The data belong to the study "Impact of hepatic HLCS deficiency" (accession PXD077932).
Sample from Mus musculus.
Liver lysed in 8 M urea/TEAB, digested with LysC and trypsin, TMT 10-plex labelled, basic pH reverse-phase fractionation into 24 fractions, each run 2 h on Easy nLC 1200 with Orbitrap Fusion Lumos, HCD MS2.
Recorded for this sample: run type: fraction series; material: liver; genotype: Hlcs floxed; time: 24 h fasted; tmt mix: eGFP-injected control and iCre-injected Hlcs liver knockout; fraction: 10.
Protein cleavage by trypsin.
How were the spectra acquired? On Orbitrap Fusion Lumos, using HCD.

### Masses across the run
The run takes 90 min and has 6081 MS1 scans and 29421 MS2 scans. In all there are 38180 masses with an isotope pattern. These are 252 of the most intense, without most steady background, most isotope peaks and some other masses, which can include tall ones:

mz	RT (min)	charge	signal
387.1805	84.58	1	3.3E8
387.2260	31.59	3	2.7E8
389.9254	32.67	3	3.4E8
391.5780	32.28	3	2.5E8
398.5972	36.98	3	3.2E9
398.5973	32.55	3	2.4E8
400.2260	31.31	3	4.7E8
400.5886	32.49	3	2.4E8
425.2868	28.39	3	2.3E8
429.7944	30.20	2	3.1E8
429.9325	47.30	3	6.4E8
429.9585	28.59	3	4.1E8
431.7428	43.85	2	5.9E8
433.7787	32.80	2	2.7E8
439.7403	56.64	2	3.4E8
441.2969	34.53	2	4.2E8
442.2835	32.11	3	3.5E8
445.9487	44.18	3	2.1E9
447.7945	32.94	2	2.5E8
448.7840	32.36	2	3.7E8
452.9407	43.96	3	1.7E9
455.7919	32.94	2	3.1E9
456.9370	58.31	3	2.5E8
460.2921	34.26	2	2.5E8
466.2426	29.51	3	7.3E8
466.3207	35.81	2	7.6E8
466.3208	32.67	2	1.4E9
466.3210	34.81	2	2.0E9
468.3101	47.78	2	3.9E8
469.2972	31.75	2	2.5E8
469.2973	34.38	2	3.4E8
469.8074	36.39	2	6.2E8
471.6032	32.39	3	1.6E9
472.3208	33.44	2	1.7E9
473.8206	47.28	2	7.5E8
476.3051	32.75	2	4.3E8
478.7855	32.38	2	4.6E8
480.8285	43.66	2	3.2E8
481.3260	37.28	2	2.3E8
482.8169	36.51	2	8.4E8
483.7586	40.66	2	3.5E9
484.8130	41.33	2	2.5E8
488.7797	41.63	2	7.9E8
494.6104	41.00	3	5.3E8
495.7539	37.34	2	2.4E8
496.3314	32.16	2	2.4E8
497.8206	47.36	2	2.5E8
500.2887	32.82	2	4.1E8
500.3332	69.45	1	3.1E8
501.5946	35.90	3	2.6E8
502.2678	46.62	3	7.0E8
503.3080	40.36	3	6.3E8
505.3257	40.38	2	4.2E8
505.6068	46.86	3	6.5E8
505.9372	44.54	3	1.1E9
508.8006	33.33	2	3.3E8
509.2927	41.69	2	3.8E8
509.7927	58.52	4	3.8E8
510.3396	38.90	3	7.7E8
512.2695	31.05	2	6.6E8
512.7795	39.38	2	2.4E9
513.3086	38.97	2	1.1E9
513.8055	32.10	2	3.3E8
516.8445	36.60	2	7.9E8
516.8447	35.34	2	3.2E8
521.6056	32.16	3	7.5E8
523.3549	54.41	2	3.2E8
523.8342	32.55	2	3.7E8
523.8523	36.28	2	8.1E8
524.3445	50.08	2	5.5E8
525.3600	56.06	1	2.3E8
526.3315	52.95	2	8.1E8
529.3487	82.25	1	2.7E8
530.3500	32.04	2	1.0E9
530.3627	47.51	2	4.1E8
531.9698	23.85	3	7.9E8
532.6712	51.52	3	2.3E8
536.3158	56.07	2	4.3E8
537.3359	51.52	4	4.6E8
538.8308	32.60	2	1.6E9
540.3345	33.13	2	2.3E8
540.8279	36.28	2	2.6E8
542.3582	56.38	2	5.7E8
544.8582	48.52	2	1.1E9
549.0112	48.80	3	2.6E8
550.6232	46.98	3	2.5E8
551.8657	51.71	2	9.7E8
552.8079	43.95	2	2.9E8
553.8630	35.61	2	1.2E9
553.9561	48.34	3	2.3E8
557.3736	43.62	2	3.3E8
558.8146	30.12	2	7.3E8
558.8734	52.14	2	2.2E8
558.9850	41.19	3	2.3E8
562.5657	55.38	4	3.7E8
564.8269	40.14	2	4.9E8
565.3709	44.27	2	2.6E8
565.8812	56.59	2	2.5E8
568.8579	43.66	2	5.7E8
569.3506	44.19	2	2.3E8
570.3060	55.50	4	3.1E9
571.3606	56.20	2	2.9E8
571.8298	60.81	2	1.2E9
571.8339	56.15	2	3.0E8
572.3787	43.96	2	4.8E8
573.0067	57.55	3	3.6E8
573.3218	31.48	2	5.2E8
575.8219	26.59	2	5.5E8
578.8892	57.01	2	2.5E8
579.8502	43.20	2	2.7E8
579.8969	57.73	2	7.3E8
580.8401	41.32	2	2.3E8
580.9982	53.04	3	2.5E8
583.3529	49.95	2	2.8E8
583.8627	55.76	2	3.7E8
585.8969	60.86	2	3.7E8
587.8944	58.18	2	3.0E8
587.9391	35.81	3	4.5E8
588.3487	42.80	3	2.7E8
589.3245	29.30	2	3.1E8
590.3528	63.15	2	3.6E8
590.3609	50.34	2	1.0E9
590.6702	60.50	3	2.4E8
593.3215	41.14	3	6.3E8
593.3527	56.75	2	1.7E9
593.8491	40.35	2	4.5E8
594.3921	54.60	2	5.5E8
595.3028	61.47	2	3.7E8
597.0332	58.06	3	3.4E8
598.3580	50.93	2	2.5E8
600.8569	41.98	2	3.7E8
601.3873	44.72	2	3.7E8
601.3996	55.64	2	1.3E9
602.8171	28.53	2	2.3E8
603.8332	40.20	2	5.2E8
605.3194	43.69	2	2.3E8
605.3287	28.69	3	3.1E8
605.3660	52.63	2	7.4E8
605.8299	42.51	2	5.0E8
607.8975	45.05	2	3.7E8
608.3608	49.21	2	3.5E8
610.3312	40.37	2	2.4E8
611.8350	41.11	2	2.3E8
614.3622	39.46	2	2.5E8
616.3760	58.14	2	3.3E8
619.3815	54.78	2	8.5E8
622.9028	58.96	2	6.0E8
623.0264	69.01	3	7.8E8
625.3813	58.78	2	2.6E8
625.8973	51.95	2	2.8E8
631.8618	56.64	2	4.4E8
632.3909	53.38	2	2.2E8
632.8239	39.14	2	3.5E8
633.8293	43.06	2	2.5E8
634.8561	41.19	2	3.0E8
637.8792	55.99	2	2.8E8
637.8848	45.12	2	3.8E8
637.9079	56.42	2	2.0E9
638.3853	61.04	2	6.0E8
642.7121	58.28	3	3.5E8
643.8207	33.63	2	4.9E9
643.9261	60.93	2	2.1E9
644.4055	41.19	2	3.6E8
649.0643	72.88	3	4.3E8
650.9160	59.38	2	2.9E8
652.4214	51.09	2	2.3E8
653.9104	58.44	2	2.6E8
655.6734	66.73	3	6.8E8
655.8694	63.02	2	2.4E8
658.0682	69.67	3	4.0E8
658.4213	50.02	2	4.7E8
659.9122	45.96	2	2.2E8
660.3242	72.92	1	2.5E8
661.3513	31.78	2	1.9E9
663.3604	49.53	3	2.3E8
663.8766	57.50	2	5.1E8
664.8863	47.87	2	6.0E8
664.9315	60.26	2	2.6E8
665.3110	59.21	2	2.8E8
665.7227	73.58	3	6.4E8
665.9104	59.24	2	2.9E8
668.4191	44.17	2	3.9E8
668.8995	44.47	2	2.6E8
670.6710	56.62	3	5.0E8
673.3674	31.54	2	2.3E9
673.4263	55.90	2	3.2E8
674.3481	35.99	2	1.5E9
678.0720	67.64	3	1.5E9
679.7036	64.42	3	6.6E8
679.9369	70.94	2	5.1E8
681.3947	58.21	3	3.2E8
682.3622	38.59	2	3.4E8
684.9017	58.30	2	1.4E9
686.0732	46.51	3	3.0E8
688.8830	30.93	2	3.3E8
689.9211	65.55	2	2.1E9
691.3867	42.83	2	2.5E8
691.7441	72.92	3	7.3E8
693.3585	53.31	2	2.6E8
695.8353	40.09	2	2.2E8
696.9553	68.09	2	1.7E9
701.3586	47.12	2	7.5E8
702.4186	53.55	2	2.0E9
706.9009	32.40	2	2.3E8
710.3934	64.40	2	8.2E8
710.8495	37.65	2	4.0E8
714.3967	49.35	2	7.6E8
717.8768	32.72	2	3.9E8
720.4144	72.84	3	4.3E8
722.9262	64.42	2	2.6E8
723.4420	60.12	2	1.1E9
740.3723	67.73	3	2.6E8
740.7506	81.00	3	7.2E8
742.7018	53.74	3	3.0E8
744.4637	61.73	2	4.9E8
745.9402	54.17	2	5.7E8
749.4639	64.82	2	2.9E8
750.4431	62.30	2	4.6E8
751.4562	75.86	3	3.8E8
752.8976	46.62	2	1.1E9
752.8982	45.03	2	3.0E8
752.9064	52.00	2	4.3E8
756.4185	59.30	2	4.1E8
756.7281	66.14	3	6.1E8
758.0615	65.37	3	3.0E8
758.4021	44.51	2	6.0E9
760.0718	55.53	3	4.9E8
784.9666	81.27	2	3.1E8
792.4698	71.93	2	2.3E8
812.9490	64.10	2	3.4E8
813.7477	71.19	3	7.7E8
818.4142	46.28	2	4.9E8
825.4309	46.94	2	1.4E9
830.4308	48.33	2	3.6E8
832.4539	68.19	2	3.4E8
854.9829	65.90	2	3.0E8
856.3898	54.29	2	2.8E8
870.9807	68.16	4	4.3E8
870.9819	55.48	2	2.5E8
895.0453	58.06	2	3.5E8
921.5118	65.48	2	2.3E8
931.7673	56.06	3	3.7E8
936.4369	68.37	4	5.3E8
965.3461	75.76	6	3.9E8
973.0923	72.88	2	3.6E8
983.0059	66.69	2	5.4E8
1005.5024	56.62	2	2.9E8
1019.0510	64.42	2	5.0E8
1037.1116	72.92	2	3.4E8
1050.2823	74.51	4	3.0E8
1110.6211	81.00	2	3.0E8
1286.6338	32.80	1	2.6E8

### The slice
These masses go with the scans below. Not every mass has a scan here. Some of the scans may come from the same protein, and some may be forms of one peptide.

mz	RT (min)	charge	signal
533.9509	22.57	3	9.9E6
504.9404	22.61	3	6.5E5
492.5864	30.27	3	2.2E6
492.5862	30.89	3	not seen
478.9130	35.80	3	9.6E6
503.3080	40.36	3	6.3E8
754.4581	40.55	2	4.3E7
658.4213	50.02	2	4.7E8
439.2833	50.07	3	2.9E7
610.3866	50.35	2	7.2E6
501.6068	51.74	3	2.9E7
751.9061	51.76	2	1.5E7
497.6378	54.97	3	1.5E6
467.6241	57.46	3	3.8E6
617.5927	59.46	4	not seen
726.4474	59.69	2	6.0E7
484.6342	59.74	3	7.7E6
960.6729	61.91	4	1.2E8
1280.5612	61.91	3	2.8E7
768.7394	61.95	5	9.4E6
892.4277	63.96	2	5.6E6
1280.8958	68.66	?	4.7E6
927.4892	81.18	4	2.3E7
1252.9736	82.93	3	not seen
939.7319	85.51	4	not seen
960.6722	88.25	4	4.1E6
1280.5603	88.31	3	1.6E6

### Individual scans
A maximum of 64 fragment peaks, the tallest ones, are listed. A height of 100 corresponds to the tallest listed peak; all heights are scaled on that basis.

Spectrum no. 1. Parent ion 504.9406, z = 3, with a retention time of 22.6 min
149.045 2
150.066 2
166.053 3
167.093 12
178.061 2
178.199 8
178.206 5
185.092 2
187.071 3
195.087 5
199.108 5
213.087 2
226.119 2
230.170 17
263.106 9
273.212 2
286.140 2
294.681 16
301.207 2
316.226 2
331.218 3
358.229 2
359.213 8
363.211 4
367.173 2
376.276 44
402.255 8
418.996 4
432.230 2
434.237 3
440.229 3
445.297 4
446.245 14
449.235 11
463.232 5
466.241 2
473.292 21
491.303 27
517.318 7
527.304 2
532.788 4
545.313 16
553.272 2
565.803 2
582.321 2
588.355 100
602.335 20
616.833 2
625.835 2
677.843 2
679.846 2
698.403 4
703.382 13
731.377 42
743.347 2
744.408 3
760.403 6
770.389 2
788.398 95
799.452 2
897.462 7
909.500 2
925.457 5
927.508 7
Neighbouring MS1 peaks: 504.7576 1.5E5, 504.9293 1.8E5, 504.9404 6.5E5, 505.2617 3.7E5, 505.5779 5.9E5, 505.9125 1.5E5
Plausible peptides: {"[+229.1629]-ESVGEGHPDK[+229.1629]": 0.99}
Source protein: S-adenosylmethionine synthase isoform type-1 (Mat1a, Q91X83) (or a close relative)
Matched peaks:
* 167.093 = int GH-CO
* 185.092 = int PD-CO
* 187.071 = int GE
* 195.087 = int GH
* 213.087 = int PD
* 230.170 = intact tag
* 286.140 = int VGE
* 294.681 = y3++
* 331.218 = a1+
* 359.213 = b1+
* 363.211 = y4++
* 376.276 = y1+
* 446.245 = b2+
* 463.232 = b7++
* 473.292 = y2-H2O+
* 491.303 = y2+
* 517.318 = a3+
* 527.304 = b3-H2O+
* 545.313 = b3+
* 588.355 = y3+
* 602.335 = b4+
* 703.382 = a5+
* 731.377 = b5+
* 760.403 = a6+
* 770.389 = b6-H2O+
* 788.398 = b6+
* 897.462 = a7+
* 925.457 = b7+

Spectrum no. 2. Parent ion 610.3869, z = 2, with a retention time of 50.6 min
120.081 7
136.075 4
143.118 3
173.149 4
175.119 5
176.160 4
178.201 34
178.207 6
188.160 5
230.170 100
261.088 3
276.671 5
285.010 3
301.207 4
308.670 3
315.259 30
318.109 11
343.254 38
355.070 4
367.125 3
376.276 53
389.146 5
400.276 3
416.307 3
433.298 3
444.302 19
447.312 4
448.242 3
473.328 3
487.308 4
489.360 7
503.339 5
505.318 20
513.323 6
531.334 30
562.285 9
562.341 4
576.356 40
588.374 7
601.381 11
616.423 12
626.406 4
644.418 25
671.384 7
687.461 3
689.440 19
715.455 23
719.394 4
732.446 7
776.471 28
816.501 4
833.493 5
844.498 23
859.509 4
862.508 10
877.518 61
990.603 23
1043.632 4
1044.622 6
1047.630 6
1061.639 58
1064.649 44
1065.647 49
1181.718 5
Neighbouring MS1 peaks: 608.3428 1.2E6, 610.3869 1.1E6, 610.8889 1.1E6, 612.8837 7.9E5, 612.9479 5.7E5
Plausible peptides: {"[+229.1629]-LTSIAEK[+229.1629]": 0.98}
Source protein: Histidine ammonia-lyase (Hal, P35492) (or a close relative)
Matched peaks:
* 230.170 = intact tag
* 315.259 = a1+
* 343.254 = b1+
* 376.276 = y1+
* 416.307 = a2+
* 444.302 = b2+
* 487.308 = y2-H2O+
* 503.339 = a3+
* 505.318 = y2+
* 513.323 = b3-H2O+
* 531.334 = b3+
* 576.356 = y3+
* 601.381 = p-H2O++
* 616.423 = a4+
* 626.406 = b4-H2O+
* 644.418 = b4+
* 687.461 = a5+
* 689.440 = y4+
* 715.455 = b5+
* 776.471 = y5+
* 816.501 = a6+
* 844.498 = b6+
* 859.509 = y6-H2O+
* 877.518 = y6+

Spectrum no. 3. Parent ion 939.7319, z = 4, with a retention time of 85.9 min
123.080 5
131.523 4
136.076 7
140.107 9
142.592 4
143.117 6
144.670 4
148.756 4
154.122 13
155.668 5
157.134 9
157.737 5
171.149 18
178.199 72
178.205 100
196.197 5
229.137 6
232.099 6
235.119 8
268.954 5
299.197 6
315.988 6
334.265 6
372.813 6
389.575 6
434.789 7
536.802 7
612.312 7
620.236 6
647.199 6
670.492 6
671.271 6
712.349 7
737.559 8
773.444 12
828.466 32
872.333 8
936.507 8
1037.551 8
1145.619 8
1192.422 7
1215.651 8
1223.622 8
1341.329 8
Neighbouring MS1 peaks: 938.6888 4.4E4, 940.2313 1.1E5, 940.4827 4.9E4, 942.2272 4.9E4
Plausible peptides: {"[+229.1629]-AIIDMYTEGVADLEIMILYYPHM[+15.9949]PPEEK[+229.1629]": 0.45, "[+229.1629]-AIIDMYTEGVADLEIM[+15.9949]ILYYPHMPPEEK[+229.1629]": 0.15}
Too few site-determining ions to place the modification firmly.
Source protein: Glutathione S-transferase A3 (Gsta3, P30115), if the peptide is right
Matched peaks (best match):
* 136.076 = immonium Y
* 773.444 = b5+
* 828.466 = y5+
* 936.507 = b6+
* 1037.551 = b7+
* 1145.619 = y8-CH4SO+
* 1223.622 = b9+

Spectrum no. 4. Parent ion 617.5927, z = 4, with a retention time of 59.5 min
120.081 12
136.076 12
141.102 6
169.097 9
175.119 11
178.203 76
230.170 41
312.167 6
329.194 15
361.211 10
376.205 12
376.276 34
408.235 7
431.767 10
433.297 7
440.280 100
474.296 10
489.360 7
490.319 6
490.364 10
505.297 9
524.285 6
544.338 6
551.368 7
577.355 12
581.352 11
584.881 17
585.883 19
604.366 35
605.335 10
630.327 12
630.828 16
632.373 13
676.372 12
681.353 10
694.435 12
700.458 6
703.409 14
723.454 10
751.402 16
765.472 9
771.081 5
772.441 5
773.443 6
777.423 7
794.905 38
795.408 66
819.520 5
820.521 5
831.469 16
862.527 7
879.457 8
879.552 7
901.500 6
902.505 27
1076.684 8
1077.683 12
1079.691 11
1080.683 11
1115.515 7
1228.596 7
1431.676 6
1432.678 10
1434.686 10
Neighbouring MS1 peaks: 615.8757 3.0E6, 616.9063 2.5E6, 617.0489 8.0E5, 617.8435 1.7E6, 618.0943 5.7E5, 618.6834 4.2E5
Plausible peptides: {"[+229.1629]-MIMATNRPDTLDPALLRPGR": 0.99}
Source protein: 26S proteasome regulatory subunit 10B (Psmc6, P62334)
Matched peaks:
* 175.119 = y1+
* 230.170 = intact tag
* 312.167 = y3-NH3+
* 329.194 = y3+
* 361.211 = b1+
* 431.767 = y8-NH3++
* 440.280 = y8++
* 474.296 = b2+
* 524.285 = b7++
* 551.368 = int PALLR
* 581.352 = y5-NH3+
* 605.335 = b3+
* 630.327 = b9++
* 630.828 = b9++ 13C
* 676.372 = b4+
* 694.435 = y6-NH3+
* 765.472 = y7-NH3+
* 777.423 = b5+
* 794.905 = b12++
* 795.408 = b12++ 13C
* 862.527 = y8-NH3+
* 879.552 = y8+

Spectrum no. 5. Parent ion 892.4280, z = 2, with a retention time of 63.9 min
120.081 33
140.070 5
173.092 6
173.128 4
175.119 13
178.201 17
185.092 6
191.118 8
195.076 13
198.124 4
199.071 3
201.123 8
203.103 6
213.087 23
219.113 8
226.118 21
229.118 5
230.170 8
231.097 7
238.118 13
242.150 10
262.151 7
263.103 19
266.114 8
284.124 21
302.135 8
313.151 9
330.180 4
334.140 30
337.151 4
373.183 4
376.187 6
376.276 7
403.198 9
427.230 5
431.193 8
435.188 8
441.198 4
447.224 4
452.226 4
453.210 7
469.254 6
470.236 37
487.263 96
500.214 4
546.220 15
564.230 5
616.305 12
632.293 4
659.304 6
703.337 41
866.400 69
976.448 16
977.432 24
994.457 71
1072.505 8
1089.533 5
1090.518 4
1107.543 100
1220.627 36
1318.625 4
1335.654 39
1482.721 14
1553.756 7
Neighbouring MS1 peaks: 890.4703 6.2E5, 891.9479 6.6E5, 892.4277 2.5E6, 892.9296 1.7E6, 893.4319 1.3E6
Plausible peptides: {"ETAFDILQYSEPQSR": 0.99}
Source protein: Lactosylceramide alpha-2,3-sialyltransferase (St3gal5, O88829)
Matched peaks:
* 120.081 = immonium F
* 173.092 = int TA
* 175.119 = y1+
* 191.118 = int AF-CO
* 198.124 = int PQ-CO
* 201.123 = int DI-CO
* 203.103 = a2+
* 213.087 = b2-H2O+
* 219.113 = int AF
* 226.118 = int PQ
* 229.118 = int DI
* 231.097 = b2+
* 242.150 = int LQ
* 262.151 = y2+
* 263.103 = int FD
* 284.124 = b3-H2O+
* 302.135 = b3+
* 313.151 = int PQS
* 334.140 = int AFD
* 373.183 = y3-NH3+
* 376.187 = int FDI
* 431.193 = b4-H2O+
* 435.188 = int TAFD
* 447.224 = int AFDI
* 469.254 = y4-H2O+
* 470.236 = y4-NH3+
* 487.263 = y4+
* 546.220 = b5-H2O+
* 564.230 = b5+
* 616.305 = y5+
* 659.304 = b6-H2O+
* 703.337 = y6+
* 866.400 = y7+
* 976.448 = y8-H2O+
* 977.432 = y8-NH3+
* 994.457 = y8+
* 1089.533 = y9-H2O+
* 1090.518 = y9-NH3+
* 1107.543 = y9+
* 1220.627 = y10+
* 1318.625 = y11-NH3+
* 1335.654 = y11+
* 1482.721 = y12+
* 1553.756 = y13+

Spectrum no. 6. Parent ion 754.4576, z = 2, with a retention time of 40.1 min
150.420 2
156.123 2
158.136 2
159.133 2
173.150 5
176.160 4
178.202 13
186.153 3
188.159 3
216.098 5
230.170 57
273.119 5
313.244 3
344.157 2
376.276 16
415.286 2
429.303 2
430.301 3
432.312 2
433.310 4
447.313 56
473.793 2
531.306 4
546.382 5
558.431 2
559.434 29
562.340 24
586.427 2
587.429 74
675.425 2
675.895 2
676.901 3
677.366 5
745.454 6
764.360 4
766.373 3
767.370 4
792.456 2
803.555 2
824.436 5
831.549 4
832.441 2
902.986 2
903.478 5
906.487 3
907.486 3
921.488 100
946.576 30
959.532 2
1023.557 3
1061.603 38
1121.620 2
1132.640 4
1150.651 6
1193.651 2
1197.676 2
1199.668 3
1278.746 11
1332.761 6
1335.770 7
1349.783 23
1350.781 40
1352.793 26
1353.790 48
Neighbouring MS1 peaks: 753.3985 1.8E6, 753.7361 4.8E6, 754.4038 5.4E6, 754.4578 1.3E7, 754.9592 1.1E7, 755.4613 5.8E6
Plausible peptides: {"[+229.1629]-K[+229.1629]PFDDAK[+229.1629]": 0.99}
Source protein: Glutathione S-transferase A3 (Gsta3, P30115)
Matched peaks:
* 230.170 = intact tag
* 376.276 = y1+
* 429.303 = y2-H2O+
* 447.313 = y2+
* 473.793 = b4++
* 531.306 = b5++
* 559.434 = a1+
* 562.340 = y3+
* 587.429 = b1+
* 677.366 = y4+
* 745.454 = p-H2O++
* 803.555 = a3+
* 824.436 = y5+
* 831.549 = b3+
* 903.478 = y6-H2O+
* 921.488 = y6+
* 946.576 = b4+
* 1061.603 = b5+
* 1132.640 = b6+

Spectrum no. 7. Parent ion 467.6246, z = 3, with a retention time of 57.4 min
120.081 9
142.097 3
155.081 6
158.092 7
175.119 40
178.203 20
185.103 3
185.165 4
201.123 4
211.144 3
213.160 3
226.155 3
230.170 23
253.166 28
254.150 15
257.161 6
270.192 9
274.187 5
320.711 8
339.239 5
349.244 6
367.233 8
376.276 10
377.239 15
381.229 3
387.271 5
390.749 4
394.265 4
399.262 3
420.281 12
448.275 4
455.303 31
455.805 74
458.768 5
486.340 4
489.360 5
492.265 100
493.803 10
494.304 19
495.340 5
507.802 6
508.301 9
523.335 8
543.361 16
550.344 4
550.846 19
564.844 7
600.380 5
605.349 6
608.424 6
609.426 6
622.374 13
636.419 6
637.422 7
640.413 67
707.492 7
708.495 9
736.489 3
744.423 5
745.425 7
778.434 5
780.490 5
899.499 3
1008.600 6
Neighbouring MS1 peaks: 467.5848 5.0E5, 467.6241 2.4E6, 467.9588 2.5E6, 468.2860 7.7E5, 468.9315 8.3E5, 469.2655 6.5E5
Plausible peptides: {"[+229.1629]-FDLRPGVIVR": 0.99}
Source protein: S-adenosylmethionine synthase isoform type-1 (Mat1a, Q91X83) (or a close relative)
Matched peaks:
* 120.081 = immonium F
* 155.081 = int PG
* 158.092 = y1-NH3+
* 175.119 = y1+
* 185.165 = int VI-CO
* 213.160 = int VI
* 230.170 = intact tag
* 254.150 = int PGV
* 257.161 = y2-NH3+
* 270.192 = int LR
* 274.187 = y2+
* 320.711 = y6++
* 349.244 = a1+
* 367.233 = int PGVI
* 377.239 = b1+
* 381.229 = b4++
* 387.271 = y3+
* 455.303 = y8++
* 486.340 = y4+
* 492.265 = b2+
* 507.802 = b7++
* 543.361 = y5+
* 605.349 = b3+
* 640.413 = y6+
* 744.423 = b4-NH3+

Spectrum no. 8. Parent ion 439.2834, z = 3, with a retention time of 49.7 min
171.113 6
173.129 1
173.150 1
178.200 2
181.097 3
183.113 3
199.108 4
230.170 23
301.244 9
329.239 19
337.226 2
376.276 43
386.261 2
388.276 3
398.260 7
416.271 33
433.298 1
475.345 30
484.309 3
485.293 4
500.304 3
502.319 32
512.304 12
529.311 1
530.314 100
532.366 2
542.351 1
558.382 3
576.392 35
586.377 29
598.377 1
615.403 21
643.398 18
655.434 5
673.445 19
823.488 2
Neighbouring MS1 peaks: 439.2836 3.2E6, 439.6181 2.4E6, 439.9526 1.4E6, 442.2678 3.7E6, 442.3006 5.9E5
Plausible peptides: {"[+229.1629]-VSNLPTVK[+229.1629]": 0.99}
Source protein: Glutathione S-transferase A3 (Gsta3, P30115)
Matched peaks:
* 171.113 = int PT-CO
* 181.097 = int PT-H2O
* 199.108 = int PT
* 230.170 = intact tag
* 301.244 = a1+
* 329.239 = b1+
* 337.226 = y4++
* 376.276 = y1+
* 388.276 = a2+
* 398.260 = b2-H2O+
* 416.271 = b2+
* 475.345 = y2+
* 502.319 = a3+
* 512.304 = b3-H2O+
* 530.314 = b3+
* 558.382 = y3-H2O+
* 576.392 = y3+
* 615.403 = a4+
* 643.398 = b4+
* 655.434 = y4-H2O+
* 673.445 = y4+
* 823.488 = b6-H2O+

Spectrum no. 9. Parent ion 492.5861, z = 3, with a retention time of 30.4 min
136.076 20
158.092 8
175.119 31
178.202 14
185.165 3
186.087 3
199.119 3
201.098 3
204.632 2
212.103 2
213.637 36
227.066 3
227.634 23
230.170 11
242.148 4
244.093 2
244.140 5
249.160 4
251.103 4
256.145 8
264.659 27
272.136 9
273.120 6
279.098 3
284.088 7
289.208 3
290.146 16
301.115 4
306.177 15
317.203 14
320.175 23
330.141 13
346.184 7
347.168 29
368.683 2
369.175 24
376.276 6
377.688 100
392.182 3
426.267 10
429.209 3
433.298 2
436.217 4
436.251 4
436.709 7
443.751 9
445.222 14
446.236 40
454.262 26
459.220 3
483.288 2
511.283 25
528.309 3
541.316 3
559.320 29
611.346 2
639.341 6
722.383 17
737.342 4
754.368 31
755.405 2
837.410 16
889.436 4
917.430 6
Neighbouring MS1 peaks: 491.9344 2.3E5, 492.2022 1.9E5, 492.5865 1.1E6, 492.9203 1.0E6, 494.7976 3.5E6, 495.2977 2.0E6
Plausible peptides: {"[+229.1629]-SHGQDYLVGN[+0.9840]R": 0.99}
Source protein: Glutathione S-transferase A3 (Gsta3, P30115) (or a close relative)
Matched peaks:
* 136.076 = immonium Y
* 158.092 = y1-NH3+
* 175.119 = y1+
* 186.087 = int GQ
* 227.634 = b2++
* 230.170 = intact tag
* 244.093 = int QD
* 251.103 = int DY-CO
* 256.145 = b3++
* 272.136 = y2-H2O+
* 273.120 = y2-NH3+
* 279.098 = int DY
* 289.208 = a1+
* 290.146 = y2+
* 301.115 = int GQD
* 317.203 = b1+
* 320.175 = b4++
* 330.141 = y3-NH3+
* 347.168 = y3+
* 368.683 = b5-H2O++
* 369.175 = b5-NH3++
* 377.688 = b5++
* 392.182 = int DYL
* 426.267 = a2+
* 429.209 = y4-NH3+
* 436.251 = b2-H2O+
* 446.236 = y4+
* 454.262 = b2+
* 459.220 = b6++
* 483.288 = a3+
* 511.283 = b3+
* 559.320 = y5+
* 611.346 = a4+
* 639.341 = b4+
* 722.383 = y6+
* 737.342 = b5-NH3+
* 754.368 = b5+
* 837.410 = y7+
* 889.436 = a6+
* 917.430 = b6+

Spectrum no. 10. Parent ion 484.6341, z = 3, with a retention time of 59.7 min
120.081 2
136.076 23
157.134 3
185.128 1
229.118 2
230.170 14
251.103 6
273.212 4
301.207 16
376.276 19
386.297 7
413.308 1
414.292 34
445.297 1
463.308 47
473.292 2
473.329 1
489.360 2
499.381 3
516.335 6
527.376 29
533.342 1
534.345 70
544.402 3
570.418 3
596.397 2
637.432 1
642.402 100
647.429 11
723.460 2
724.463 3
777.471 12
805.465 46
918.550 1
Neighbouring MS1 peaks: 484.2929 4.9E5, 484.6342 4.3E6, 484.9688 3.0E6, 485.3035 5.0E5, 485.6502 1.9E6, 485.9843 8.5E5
Plausible peptides: {"[+229.1629]-AILN[+0.9840]YIASK[+229.1629]": 0.99}
Source protein: Glutathione S-transferase A3 (Gsta3, P30115)
Matched peaks:
* 136.076 = immonium Y
* 157.134 = int IA-CO
* 185.128 = int IA
* 229.118 = int LN[+0.9840]
* 230.170 = intact tag
* 273.212 = a1+
* 301.207 = b1+
* 376.276 = y1+
* 386.297 = a2+
* 414.292 = b2+
* 445.297 = y2-H2O+
* 463.308 = y2+
* 499.381 = a3+
* 516.335 = y3-H2O+
* 527.376 = b3+
* 534.345 = y3+
* 642.402 = b4+
* 647.429 = y4+
* 777.471 = a5+
* 805.465 = b5+
* 918.550 = b6+

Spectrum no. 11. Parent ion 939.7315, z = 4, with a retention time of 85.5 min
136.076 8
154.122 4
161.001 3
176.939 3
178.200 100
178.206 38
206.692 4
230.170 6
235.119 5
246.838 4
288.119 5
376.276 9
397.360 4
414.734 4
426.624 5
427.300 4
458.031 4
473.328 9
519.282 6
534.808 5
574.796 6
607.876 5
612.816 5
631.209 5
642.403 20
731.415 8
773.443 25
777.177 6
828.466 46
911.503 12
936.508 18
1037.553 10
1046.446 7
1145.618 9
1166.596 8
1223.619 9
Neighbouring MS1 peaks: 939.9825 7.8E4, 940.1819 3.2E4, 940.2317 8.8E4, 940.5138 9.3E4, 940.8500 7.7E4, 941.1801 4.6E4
Plausible peptides: {"[+229.1629]-AIIDMYTEGVADLEIMILYYPHM[+15.9949]PPEEK[+229.1629]": 0.50, "[+229.1629]-AIIDMYTEGVADLEIM[+15.9949]ILYYPHMPPEEK[+229.1629]": 0.40}
Too few site-determining ions to place the modification firmly.
Source protein: Glutathione S-transferase A3 (Gsta3, P30115)
Matched peaks (best match):
* 136.076 = immonium Y
* 230.170 = intact tag
* 288.119 = int TEG
* 376.276 = y1+
* 414.734 = y5++
* 642.403 = b4+
* 731.415 = y4+
* 773.443 = b5+
* 828.466 = y5+
* 911.503 = y6-CH4SO+
* 936.508 = b6+
* 1037.553 = b7+
* 1145.618 = y8-CH4SO+
* 1166.596 = b8+
* 1223.619 = b9+

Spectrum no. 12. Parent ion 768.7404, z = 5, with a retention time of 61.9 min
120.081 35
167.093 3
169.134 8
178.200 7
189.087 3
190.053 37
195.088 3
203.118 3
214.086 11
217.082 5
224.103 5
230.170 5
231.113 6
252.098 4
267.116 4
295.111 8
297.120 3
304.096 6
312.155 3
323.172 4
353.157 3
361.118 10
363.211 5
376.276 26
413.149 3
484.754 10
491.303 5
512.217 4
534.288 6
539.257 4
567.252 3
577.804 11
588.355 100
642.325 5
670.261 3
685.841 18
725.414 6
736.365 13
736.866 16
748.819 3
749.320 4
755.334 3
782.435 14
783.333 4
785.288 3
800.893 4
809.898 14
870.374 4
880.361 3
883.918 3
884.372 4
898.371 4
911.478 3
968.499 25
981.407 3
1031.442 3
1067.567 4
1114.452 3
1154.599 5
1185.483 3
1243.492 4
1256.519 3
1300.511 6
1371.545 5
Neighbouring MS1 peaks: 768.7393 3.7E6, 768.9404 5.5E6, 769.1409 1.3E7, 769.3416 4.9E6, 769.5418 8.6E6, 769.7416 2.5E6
Compared with scan 1, this peptide measures about 2326.87 Da heavier. Recurring here: scan 1's y1+, y2+, y3+ and y4++.
Plausible peptides: {"[+42.0106]-M[+15.9949]NGPVDGLC[+57.0215]DHSLSEEGAFM[+15.9949]FTSESVGEGHPDK[+229.1629]": 0.99}
Source protein: S-adenosylmethionine synthase isoform type-1 (Mat1a, Q91X83)
Matched peaks:
* 120.081 = immonium F
* 167.093 = int GH-CO
* 189.087 = int TS
* 190.053 = b1+
* 195.088 = int GH
* 217.082 = int SE
* 230.170 = intact tag
* 267.116 = int FM[+15.9949]-CO
* 295.111 = int FM[+15.9949]
* 297.120 = b3-CH4SO+
* 304.096 = b2+
* 312.155 = int PVD
* 361.118 = b3+
* 363.211 = y4++
* 376.276 = y1+
* 484.754 = y7++
* 491.303 = y2+
* 534.288 = y8++
* 577.804 = y9++
* 588.355 = y3+
* 642.325 = y10++
* 685.841 = y11++
* 725.414 = y4+
* 736.365 = y12++
* 736.866 = y12++ 13C
* 782.435 = y5+
* 800.893 = y13-H2O++
* 809.898 = y13++
* 911.478 = y6+
* 968.499 = y7+
* 1067.567 = y8+
* 1154.599 = y9+

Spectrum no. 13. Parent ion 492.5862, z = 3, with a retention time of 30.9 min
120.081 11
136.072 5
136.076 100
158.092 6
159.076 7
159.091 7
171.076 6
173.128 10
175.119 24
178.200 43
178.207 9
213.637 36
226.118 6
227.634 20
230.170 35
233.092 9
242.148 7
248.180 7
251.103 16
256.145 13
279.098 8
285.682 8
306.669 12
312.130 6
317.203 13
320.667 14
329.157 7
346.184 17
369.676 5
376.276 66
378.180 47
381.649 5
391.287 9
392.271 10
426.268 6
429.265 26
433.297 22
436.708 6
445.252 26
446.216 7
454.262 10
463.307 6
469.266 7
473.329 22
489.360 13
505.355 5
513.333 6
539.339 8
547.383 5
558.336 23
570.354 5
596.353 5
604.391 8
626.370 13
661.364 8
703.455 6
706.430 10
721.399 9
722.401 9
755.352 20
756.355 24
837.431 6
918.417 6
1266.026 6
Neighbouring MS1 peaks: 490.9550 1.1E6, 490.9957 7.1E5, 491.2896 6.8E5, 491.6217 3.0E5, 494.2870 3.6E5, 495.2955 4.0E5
Same precursor as scan 9 and at about the same time. A modification may sit on another residue here, which would move the fragments between the two sites. The peaks in common include scan 9's b1+, b2+, b2++, b3++ and y1+.
Plausible peptides: {"[+229.1629]-SHGQ[+0.9840]DYLVGNR": 0.99}
Source protein: Glutathione S-transferase A3 (Gsta3, P30115) (or a close relative)
Matched peaks:
* 136.076 = immonium Y
* 158.092 = y1-NH3+
* 175.119 = y1+
* 227.634 = b2++
* 230.170 = intact tag
* 256.145 = b3++
* 317.203 = b1+
* 320.667 = b4++
* 329.157 = y3-NH3+
* 346.184 = y3+
* 378.180 = b5++
* 426.268 = a2+
* 445.252 = y4+
* 454.262 = b2+
* 558.336 = y5+
* 721.399 = y6+
* 755.352 = b5+
* 918.417 = b6+

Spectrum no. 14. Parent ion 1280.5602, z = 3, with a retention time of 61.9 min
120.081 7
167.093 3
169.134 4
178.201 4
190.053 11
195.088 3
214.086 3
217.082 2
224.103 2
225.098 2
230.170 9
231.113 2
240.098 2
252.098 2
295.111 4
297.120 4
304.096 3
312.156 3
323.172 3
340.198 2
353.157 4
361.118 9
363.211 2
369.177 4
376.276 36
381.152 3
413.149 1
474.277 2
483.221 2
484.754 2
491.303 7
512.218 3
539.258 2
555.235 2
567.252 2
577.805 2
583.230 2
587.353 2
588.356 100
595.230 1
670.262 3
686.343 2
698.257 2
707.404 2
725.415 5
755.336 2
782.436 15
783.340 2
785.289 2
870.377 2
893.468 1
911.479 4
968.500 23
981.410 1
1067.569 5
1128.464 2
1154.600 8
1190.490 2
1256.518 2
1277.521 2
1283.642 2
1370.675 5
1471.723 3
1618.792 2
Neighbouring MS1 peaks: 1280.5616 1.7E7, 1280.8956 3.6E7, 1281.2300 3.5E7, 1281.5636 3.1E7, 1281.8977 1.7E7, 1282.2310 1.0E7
The same neutral mass as scan 12, in a different charge state and at about the same time. The peaks in common include that scan's y4++, y5+, y6+, y7+, y7++, y8+, y9+ and y9++.
Plausible peptides: {"[+42.0106]-M[+15.9949]NGPVDGLC[+57.0215]DHSLSEEGAFM[+15.9949]FTSESVGEGHPDK[+229.1629]": 0.99}
Source protein: S-adenosylmethionine synthase isoform type-1 (Mat1a, Q91X83)
Matched peaks:
* 120.081 = immonium F
* 167.093 = int GH-CO
* 190.053 = b1+
* 195.088 = int GH
* 217.082 = int SE
* 225.098 = int HS
* 230.170 = intact tag
* 240.098 = b2-CH4SO+
* 295.111 = int FM[+15.9949]
* 297.120 = b3-CH4SO+
* 304.096 = b2+
* 312.156 = int PVD
* 361.118 = b3+
* 363.211 = y4++
* 369.177 = int GPVD
* 376.276 = y1+
* 381.152 = int GEGH
* 474.277 = y2-NH3+
* 484.754 = y7++
* 491.303 = y2+
* 577.805 = y9++
* 588.356 = y3+
* 707.404 = y4-H2O+
* 725.415 = y4+
* 782.436 = y5+
* 893.468 = y6-H2O+
* 911.479 = y6+
* 968.500 = y7+
* 1067.569 = y8+
* 1154.600 = y9+
* 1190.490 = b11-CH4SO+
* 1277.521 = b12-CH4SO+
* 1283.642 = y10+
* 1370.675 = y11+
* 1471.723 = y12+
* 1618.792 = y13+

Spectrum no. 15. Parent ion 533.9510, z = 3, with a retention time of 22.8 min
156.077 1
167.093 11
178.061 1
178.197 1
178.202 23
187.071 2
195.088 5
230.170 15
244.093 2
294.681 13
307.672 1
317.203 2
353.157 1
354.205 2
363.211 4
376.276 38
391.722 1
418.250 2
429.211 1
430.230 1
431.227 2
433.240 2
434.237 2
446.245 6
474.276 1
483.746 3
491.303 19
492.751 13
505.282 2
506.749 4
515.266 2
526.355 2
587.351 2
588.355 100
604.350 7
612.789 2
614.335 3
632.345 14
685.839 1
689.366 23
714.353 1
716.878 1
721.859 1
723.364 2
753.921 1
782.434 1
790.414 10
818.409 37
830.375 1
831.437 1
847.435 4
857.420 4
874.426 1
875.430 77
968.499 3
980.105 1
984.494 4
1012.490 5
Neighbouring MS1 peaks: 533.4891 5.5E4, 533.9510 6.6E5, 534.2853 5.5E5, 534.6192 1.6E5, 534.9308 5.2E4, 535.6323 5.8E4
Relative to scan 1, the neutral mass is about 87.03 Da heavier. The peaks in common include scan 1's y1+, y2+, y3+, y3++ and y4++. Moved by the same mass: that scan's b1+ to 446.245 (b2+ here), b3+ to 632.345 (b4+ here), b4+ to 689.366 (b5+ here), b5+ to 818.409 (b6+ here), b6+ to 875.430 (b7+ here).
Plausible peptides: {"[+229.1629]-SESVGEGHPDK[+229.1629]": 0.99}
Source protein: S-adenosylmethionine synthase isoform type-1 (Mat1a, Q91X83) (or a close relative)
Matched peaks:
* 167.093 = int GH-CO
* 187.071 = int GE
* 195.088 = int GH
* 230.170 = intact tag
* 244.093 = int GEG
* 294.681 = y3++
* 317.203 = b1+
* 354.205 = y4-H2O++
* 363.211 = y4++
* 376.276 = y1+
* 391.722 = y5++
* 418.250 = a2+
* 446.245 = b2+
* 474.276 = y2-NH3+
* 491.303 = y2+
* 505.282 = a3+
* 506.749 = b8++
* 515.266 = b3-H2O+
* 588.355 = y3+
* 604.350 = a4+
* 612.789 = b10++
* 614.335 = b4-H2O+
* 632.345 = b4+
* 689.366 = b5+
* 782.434 = y5+
* 790.414 = a6+
* 818.409 = b6+
* 847.435 = a7+
* 857.420 = b7-H2O+
* 875.430 = b7+
* 968.499 = y7+
* 984.494 = a8+
* 1012.490 = b8+

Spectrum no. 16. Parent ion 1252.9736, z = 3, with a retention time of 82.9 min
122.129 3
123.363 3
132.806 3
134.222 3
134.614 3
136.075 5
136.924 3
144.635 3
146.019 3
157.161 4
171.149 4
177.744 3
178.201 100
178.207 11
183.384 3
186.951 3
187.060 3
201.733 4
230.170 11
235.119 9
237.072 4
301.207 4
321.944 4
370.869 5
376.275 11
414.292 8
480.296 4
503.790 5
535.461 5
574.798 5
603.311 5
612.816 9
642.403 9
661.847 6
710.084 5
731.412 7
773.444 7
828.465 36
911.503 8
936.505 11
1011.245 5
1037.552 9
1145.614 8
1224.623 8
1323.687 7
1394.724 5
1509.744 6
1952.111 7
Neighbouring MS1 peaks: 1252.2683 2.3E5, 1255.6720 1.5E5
Plausible peptides: {"[+229.1629]-AIIDMYTEGVADLEIMILYYPHM[+15.9949]PPEEK[+229.1629] picked at isotope +1": 0.50, "[+229.1629]-AIIDMYTEGVADLEIM[+15.9949]ILYYPHMPPEEK[+229.1629] picked at isotope +1": 0.35}
Too few site-determining ions to place the modification firmly.
Source protein: Glutathione S-transferase A3 (Gsta3, P30115)
Matched peaks (best match):
* 136.075 = immonium Y
* 230.170 = intact tag
* 301.207 = b1+
* 376.275 = y1+
* 414.292 = b2+
* 642.403 = b4+
* 731.412 = y4+
* 773.444 = b5+
* 828.465 = y5+
* 911.503 = y6-CH4SO+
* 936.505 = b6+
* 1037.552 = b7+
* 1145.614 = y8-CH4SO+

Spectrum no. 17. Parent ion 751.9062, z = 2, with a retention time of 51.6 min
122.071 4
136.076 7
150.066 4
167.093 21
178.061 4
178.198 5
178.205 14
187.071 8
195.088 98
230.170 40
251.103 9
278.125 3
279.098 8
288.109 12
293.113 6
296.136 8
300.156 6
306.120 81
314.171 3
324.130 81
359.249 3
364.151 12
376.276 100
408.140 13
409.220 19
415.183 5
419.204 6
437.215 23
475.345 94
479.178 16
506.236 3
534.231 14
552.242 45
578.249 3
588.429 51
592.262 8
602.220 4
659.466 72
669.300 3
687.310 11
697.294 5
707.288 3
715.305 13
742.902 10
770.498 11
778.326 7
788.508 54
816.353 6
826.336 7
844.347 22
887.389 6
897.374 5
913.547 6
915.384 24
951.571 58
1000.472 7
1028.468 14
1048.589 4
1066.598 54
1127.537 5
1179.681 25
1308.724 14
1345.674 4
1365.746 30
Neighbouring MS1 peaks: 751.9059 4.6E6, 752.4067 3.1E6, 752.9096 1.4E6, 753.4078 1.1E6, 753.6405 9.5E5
Plausible peptides: {"HGEIDYEAIVK[+229.1629]": 0.99}
Source protein: 26S proteasome regulatory subunit 10B (Psmc6, P62334)
Matched peaks:
* 136.076 = immonium Y
* 167.093 = a2+
* 187.071 = int GE
* 195.088 = b2+
* 230.170 = intact tag
* 251.103 = int DY-CO
* 279.098 = int DY
* 293.113 = int YE
* 296.136 = a3+
* 300.156 = int GEI
* 306.120 = b3-H2O+
* 314.171 = int EAI
* 324.130 = b3+
* 359.249 = y1-NH3+
* 364.151 = int YEA
* 376.276 = y1+
* 408.140 = int DYE
* 409.220 = a4+
* 415.183 = int GEID
* 419.204 = b4-H2O+
* 437.215 = b4+
* 475.345 = y2+
* 479.178 = int DYEA
* 534.231 = b5-H2O+
* 552.242 = b5+
* 588.429 = y3+
* 659.466 = y4+
* 687.310 = a6+
* 697.294 = b6-H2O+
* 715.305 = b6+
* 742.902 = p-H2O++
* 770.498 = y5-H2O+
* 788.508 = y5+
* 816.353 = a7+
* 826.336 = b7-H2O+
* 844.347 = b7+
* 887.389 = a8+
* 897.374 = b8-H2O+
* 915.384 = b8+
* 951.571 = y6+
* 1000.472 = a9+
* 1028.468 = b9+
* 1048.589 = y7-H2O+
* 1066.598 = y7+
* 1127.537 = b10+
* 1179.681 = y8+
* 1308.724 = y9+
* 1365.746 = y10+

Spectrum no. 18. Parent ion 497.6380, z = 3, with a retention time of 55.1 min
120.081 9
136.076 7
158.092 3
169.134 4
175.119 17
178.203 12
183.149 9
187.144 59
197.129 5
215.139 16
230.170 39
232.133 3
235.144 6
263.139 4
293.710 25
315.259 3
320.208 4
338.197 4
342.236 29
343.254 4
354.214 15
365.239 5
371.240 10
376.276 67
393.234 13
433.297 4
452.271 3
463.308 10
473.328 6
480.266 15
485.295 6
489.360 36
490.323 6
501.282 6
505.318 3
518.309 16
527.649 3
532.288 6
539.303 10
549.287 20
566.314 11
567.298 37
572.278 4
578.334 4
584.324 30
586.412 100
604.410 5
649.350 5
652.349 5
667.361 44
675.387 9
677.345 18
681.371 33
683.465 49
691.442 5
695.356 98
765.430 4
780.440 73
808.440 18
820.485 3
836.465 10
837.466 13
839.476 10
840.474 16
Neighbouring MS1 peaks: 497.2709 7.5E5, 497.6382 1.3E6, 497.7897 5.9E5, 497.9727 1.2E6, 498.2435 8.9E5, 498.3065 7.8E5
Plausible peptides: {"[+229.1629]-YSSQLPPLK[+229.1629]": 0.99}
Source protein: Corrinoid adenosyltransferase MMAB (Mmab, Q9D273)
Matched peaks:
* 136.076 = immonium Y
* 230.170 = intact tag
* 293.710 = y3++
* 342.236 = y4++
* 365.239 = a1+
* 376.276 = y1+
* 393.234 = b1+
* 452.271 = a2+
* 480.266 = b2+
* 489.360 = y2+
* 539.303 = a3+
* 549.287 = b3-H2O+
* 567.298 = b3+
* 586.412 = y3+
* 667.361 = a4+
* 677.345 = b4-H2O+
* 683.465 = y4+
* 695.356 = b4+
* 780.440 = a5+
* 808.440 = b5+

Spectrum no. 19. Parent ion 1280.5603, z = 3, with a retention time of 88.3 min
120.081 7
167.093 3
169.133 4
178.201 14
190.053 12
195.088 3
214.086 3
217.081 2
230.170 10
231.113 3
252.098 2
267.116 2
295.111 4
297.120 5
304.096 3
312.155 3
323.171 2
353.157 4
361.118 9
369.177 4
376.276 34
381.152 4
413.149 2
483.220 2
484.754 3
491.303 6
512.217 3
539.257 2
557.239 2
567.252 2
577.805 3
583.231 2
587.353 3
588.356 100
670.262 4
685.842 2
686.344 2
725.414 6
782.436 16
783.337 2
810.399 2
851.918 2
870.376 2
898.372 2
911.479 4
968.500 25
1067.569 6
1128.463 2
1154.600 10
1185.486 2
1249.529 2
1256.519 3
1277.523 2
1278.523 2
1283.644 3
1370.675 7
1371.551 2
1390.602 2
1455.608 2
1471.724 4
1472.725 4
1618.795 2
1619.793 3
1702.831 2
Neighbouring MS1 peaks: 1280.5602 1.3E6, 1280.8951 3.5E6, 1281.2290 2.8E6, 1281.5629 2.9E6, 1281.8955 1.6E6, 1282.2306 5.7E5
The same precursor as scan 14, but 26 min later. The peaks in common include scan 14's y7++, y8+, y9+, y9++, y10+, y11+, y12+ and y13+.
Plausible peptides: {"[+42.0106]-M[+15.9949]NGPVDGLC[+57.0215]DHSLSEEGAFM[+15.9949]FTSESVGEGHPDK[+229.1629]": 0.99}
Source protein: S-adenosylmethionine synthase isoform type-1 (Mat1a, Q91X83)
Matched peaks:
* 120.081 = immonium F
* 167.093 = int GH-CO
* 190.053 = b1+
* 195.088 = int GH
* 217.081 = int SE
* 230.170 = intact tag
* 267.116 = int FM[+15.9949]-CO
* 295.111 = int FM[+15.9949]
* 297.120 = b3-CH4SO+
* 304.096 = b2+
* 312.155 = int PVD
* 361.118 = b3+
* 369.177 = int GPVD
* 376.276 = y1+
* 381.152 = int GEGH
* 484.754 = y7++
* 491.303 = y2+
* 557.239 = b5+
* 577.805 = y9++
* 588.356 = y3+
* 685.842 = y11++
* 686.344 = y11++ 13C
* 725.414 = y4+
* 782.436 = y5+
* 911.479 = y6+
* 968.500 = y7+
* 1067.569 = y8+
* 1154.600 = y9+
* 1277.523 = b12-CH4SO+
* 1278.523 = b12-CH4SO+ 13C
* 1283.644 = y10+
* 1370.675 = y11+
* 1390.602 = b13-CH4SO+
* 1471.724 = y12+
* 1472.725 = y12+ 13C
* 1618.795 = y13+
* 1619.793 = y13+ 13C

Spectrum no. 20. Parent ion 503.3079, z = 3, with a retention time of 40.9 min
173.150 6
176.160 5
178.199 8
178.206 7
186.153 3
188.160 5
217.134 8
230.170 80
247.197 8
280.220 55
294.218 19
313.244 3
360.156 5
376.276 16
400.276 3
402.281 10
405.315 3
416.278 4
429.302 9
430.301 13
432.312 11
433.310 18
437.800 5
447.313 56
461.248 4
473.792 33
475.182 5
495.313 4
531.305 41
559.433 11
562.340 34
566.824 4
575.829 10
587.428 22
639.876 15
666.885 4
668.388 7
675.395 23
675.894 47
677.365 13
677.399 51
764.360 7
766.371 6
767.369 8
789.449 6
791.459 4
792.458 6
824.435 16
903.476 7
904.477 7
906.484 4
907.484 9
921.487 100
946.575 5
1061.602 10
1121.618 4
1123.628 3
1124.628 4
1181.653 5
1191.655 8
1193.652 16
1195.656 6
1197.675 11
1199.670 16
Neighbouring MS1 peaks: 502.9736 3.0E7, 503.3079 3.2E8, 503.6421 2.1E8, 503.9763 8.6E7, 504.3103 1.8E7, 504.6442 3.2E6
Same neutral mass as scan 6, at another charge. Recurring here: that scan's b5+, b5++, y1+, y2+, y3+, y4+, y5+ and y6+.
Plausible peptides: {"[+229.1629]-K[+229.1629]PFDDAK[+229.1629]": 0.99}
Source protein: Glutathione S-transferase A3 (Gsta3, P30115)
Matched peaks:
* 230.170 = intact tag
* 294.218 = b1++
* 360.156 = int PFD
* 376.276 = y1+
* 416.278 = b3++
* 429.302 = y2-H2O+
* 447.313 = y2+
* 461.248 = y6++
* 473.792 = b4++
* 475.182 = int PFDD
* 531.305 = b5++
* 559.433 = a1+
* 562.340 = y3+
* 566.824 = b6++
* 587.428 = b1+
* 677.365 = y4+
* 824.435 = y5+
* 903.476 = y6-H2O+
* 904.477 = y6-H2O+ 13C
* 921.487 = y6+
* 946.575 = b4+
* 1061.602 = b5+

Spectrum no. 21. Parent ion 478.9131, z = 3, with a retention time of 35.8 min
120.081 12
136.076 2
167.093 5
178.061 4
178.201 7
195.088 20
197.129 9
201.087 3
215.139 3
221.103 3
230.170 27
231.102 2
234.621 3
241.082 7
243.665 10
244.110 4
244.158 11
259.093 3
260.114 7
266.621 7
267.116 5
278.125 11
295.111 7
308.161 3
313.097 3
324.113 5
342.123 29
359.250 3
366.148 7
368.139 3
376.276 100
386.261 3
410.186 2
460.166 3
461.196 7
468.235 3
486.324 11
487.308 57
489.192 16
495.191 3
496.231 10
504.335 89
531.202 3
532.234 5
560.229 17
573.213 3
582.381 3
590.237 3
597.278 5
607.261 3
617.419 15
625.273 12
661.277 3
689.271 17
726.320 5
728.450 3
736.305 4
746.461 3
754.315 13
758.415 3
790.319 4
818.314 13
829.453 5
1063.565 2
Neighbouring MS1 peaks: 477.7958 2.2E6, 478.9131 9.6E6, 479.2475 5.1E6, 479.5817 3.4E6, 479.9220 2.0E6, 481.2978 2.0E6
Plausible peptides: {"GHM[+15.9949]FAEELQK[+229.1629]": 0.99}
Source protein: Corrinoid adenosyltransferase MMAB (Mmab, Q9D273)
Matched peaks:
* 120.081 = immonium F
* 167.093 = a2+
* 195.088 = b2+
* 201.087 = int AE
* 230.170 = intact tag
* 241.082 = int EE-H2O
* 244.158 = y2-NH3++
* 259.093 = int EE
* 267.116 = int M[+15.9949]F-CO
* 278.125 = b3-CH4SO+
* 295.111 = int M[+15.9949]F
* 324.113 = b3-H2O+
* 342.123 = b3+
* 359.250 = y1-NH3+
* 366.148 = int M[+15.9949]FA
* 376.276 = y1+
* 461.196 = a4+
* 486.324 = y2-H2O+
* 487.308 = y2-NH3+
* 489.192 = b4+
* 495.191 = int M[+15.9949]FAE
* 496.231 = b5-CH4SO+
* 504.335 = y2+
* 532.234 = a5+
* 560.229 = b5+
* 617.419 = y3+
* 625.273 = b6-CH4SO+
* 661.277 = a6+
* 689.271 = b6+
* 728.450 = y4-H2O+
* 746.461 = y4+
* 754.315 = b7-CH4SO+
* 790.319 = a7+
* 818.314 = b7+

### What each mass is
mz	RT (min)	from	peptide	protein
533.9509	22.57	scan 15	[+229.1629]-SESVGEGHPDK[+229.1629]	Mat1a (or a close relative)
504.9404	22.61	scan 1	[+229.1629]-ESVGEGHPDK[+229.1629]	Mat1a (or a close relative)
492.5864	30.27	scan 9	[+229.1629]-SHGQDYLVGN[+0.9840]R	Gsta3 (or a close relative)
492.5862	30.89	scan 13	[+229.1629]-SHGQ[+0.9840]DYLVGNR	Gsta3 (or a close relative)
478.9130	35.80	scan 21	GHM[+15.9949]FAEELQK[+229.1629]	Mmab
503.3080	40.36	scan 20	[+229.1629]-K[+229.1629]PFDDAK[+229.1629]	Gsta3
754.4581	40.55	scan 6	[+229.1629]-K[+229.1629]PFDDAK[+229.1629]	Gsta3
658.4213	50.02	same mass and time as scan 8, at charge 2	[+229.1629]-VSNLPTVK[+229.1629]	Gsta3
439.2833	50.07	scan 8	[+229.1629]-VSNLPTVK[+229.1629]	Gsta3
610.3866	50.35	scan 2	[+229.1629]-LTSIAEK[+229.1629]	Hal (or a close relative)
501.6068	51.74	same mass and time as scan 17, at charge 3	HGEIDYEAIVK[+229.1629]	Psmc6
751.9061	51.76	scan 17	HGEIDYEAIVK[+229.1629]	Psmc6
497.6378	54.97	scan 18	[+229.1629]-YSSQLPPLK[+229.1629]	Mmab
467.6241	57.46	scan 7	[+229.1629]-FDLRPGVIVR	Mat1a (or a close relative)
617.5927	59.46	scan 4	[+229.1629]-MIMATNRPDTLDPALLRPGR	Psmc6
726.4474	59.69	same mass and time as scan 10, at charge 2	[+229.1629]-AILN[+0.9840]YIASK[+229.1629]	Gsta3
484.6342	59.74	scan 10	[+229.1629]-AILN[+0.9840]YIASK[+229.1629]	Gsta3
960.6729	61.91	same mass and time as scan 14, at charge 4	[+42.0106]-M[+15.9949]NGPVDGLC[+57.0215]DHSLSEEGAFM[+15.9949]FTSESVGEGHPDK[+229.1629]	Mat1a
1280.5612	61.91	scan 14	[+42.0106]-M[+15.9949]NGPVDGLC[+57.0215]DHSLSEEGAFM[+15.9949]FTSESVGEGHPDK[+229.1629]	Mat1a
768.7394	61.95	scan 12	[+42.0106]-M[+15.9949]NGPVDGLC[+57.0215]DHSLSEEGAFM[+15.9949]FTSESVGEGHPDK[+229.1629]	Mat1a
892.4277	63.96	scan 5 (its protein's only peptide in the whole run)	ETAFDILQYSEPQSR	St3gal5 (rests on one peptide)
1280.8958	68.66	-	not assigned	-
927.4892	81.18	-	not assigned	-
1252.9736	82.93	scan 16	[+229.1629]-AIIDMYTEGVADLEIMILYYPHM[+15.9949]PPEEK[+229.1629] picked at isotope +1 (site uncertain)	Gsta3
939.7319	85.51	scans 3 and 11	[+229.1629]-AIIDMYTEGVADLEIMILYYPHM[+15.9949]PPEEK[+229.1629] (site uncertain)	Gsta3
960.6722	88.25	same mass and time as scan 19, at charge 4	[+42.0106]-M[+15.9949]NGPVDGLC[+57.0215]DHSLSEEGAFM[+15.9949]FTSESVGEGHPDK[+229.1629]	Mat1a
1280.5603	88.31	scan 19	[+42.0106]-M[+15.9949]NGPVDGLC[+57.0215]DHSLSEEGAFM[+15.9949]FTSESVGEGHPDK[+229.1629]	Mat1a

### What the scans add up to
- Scans 1, 7, 12, 14, 15 and 19: 4 peptides of S-adenosylmethionine synthase isoform type-1 (Mat1a, Q91X83). These scans cover residues 1-33 and 354-363 of its 396 residues. 3 of the peptides could also come from a close relative.
- Scans 4 and 17: 2 peptides of 26S proteasome regulatory subunit 10B (Psmc6, P62334). These scans cover residues 275-294 and 323-333 of its 389 residues.
- Scans 6, 8, 9, 10, 11, 13, 16 and 20: 5 peptides of Glutathione S-transferase A3 (Gsta3, P30115). These scans cover residues 70-78, 90-117, 142-152, 188-195 and 205-211 of its 221 residues. 1 of the peptides could also come from a close relative. Scan 3 may belong here too.
- Scans 18 and 21: 2 peptides of Corrinoid adenosyltransferase MMAB (Mmab, Q9D273). These scans cover residues 101-110 and 154-162 of its 237 residues.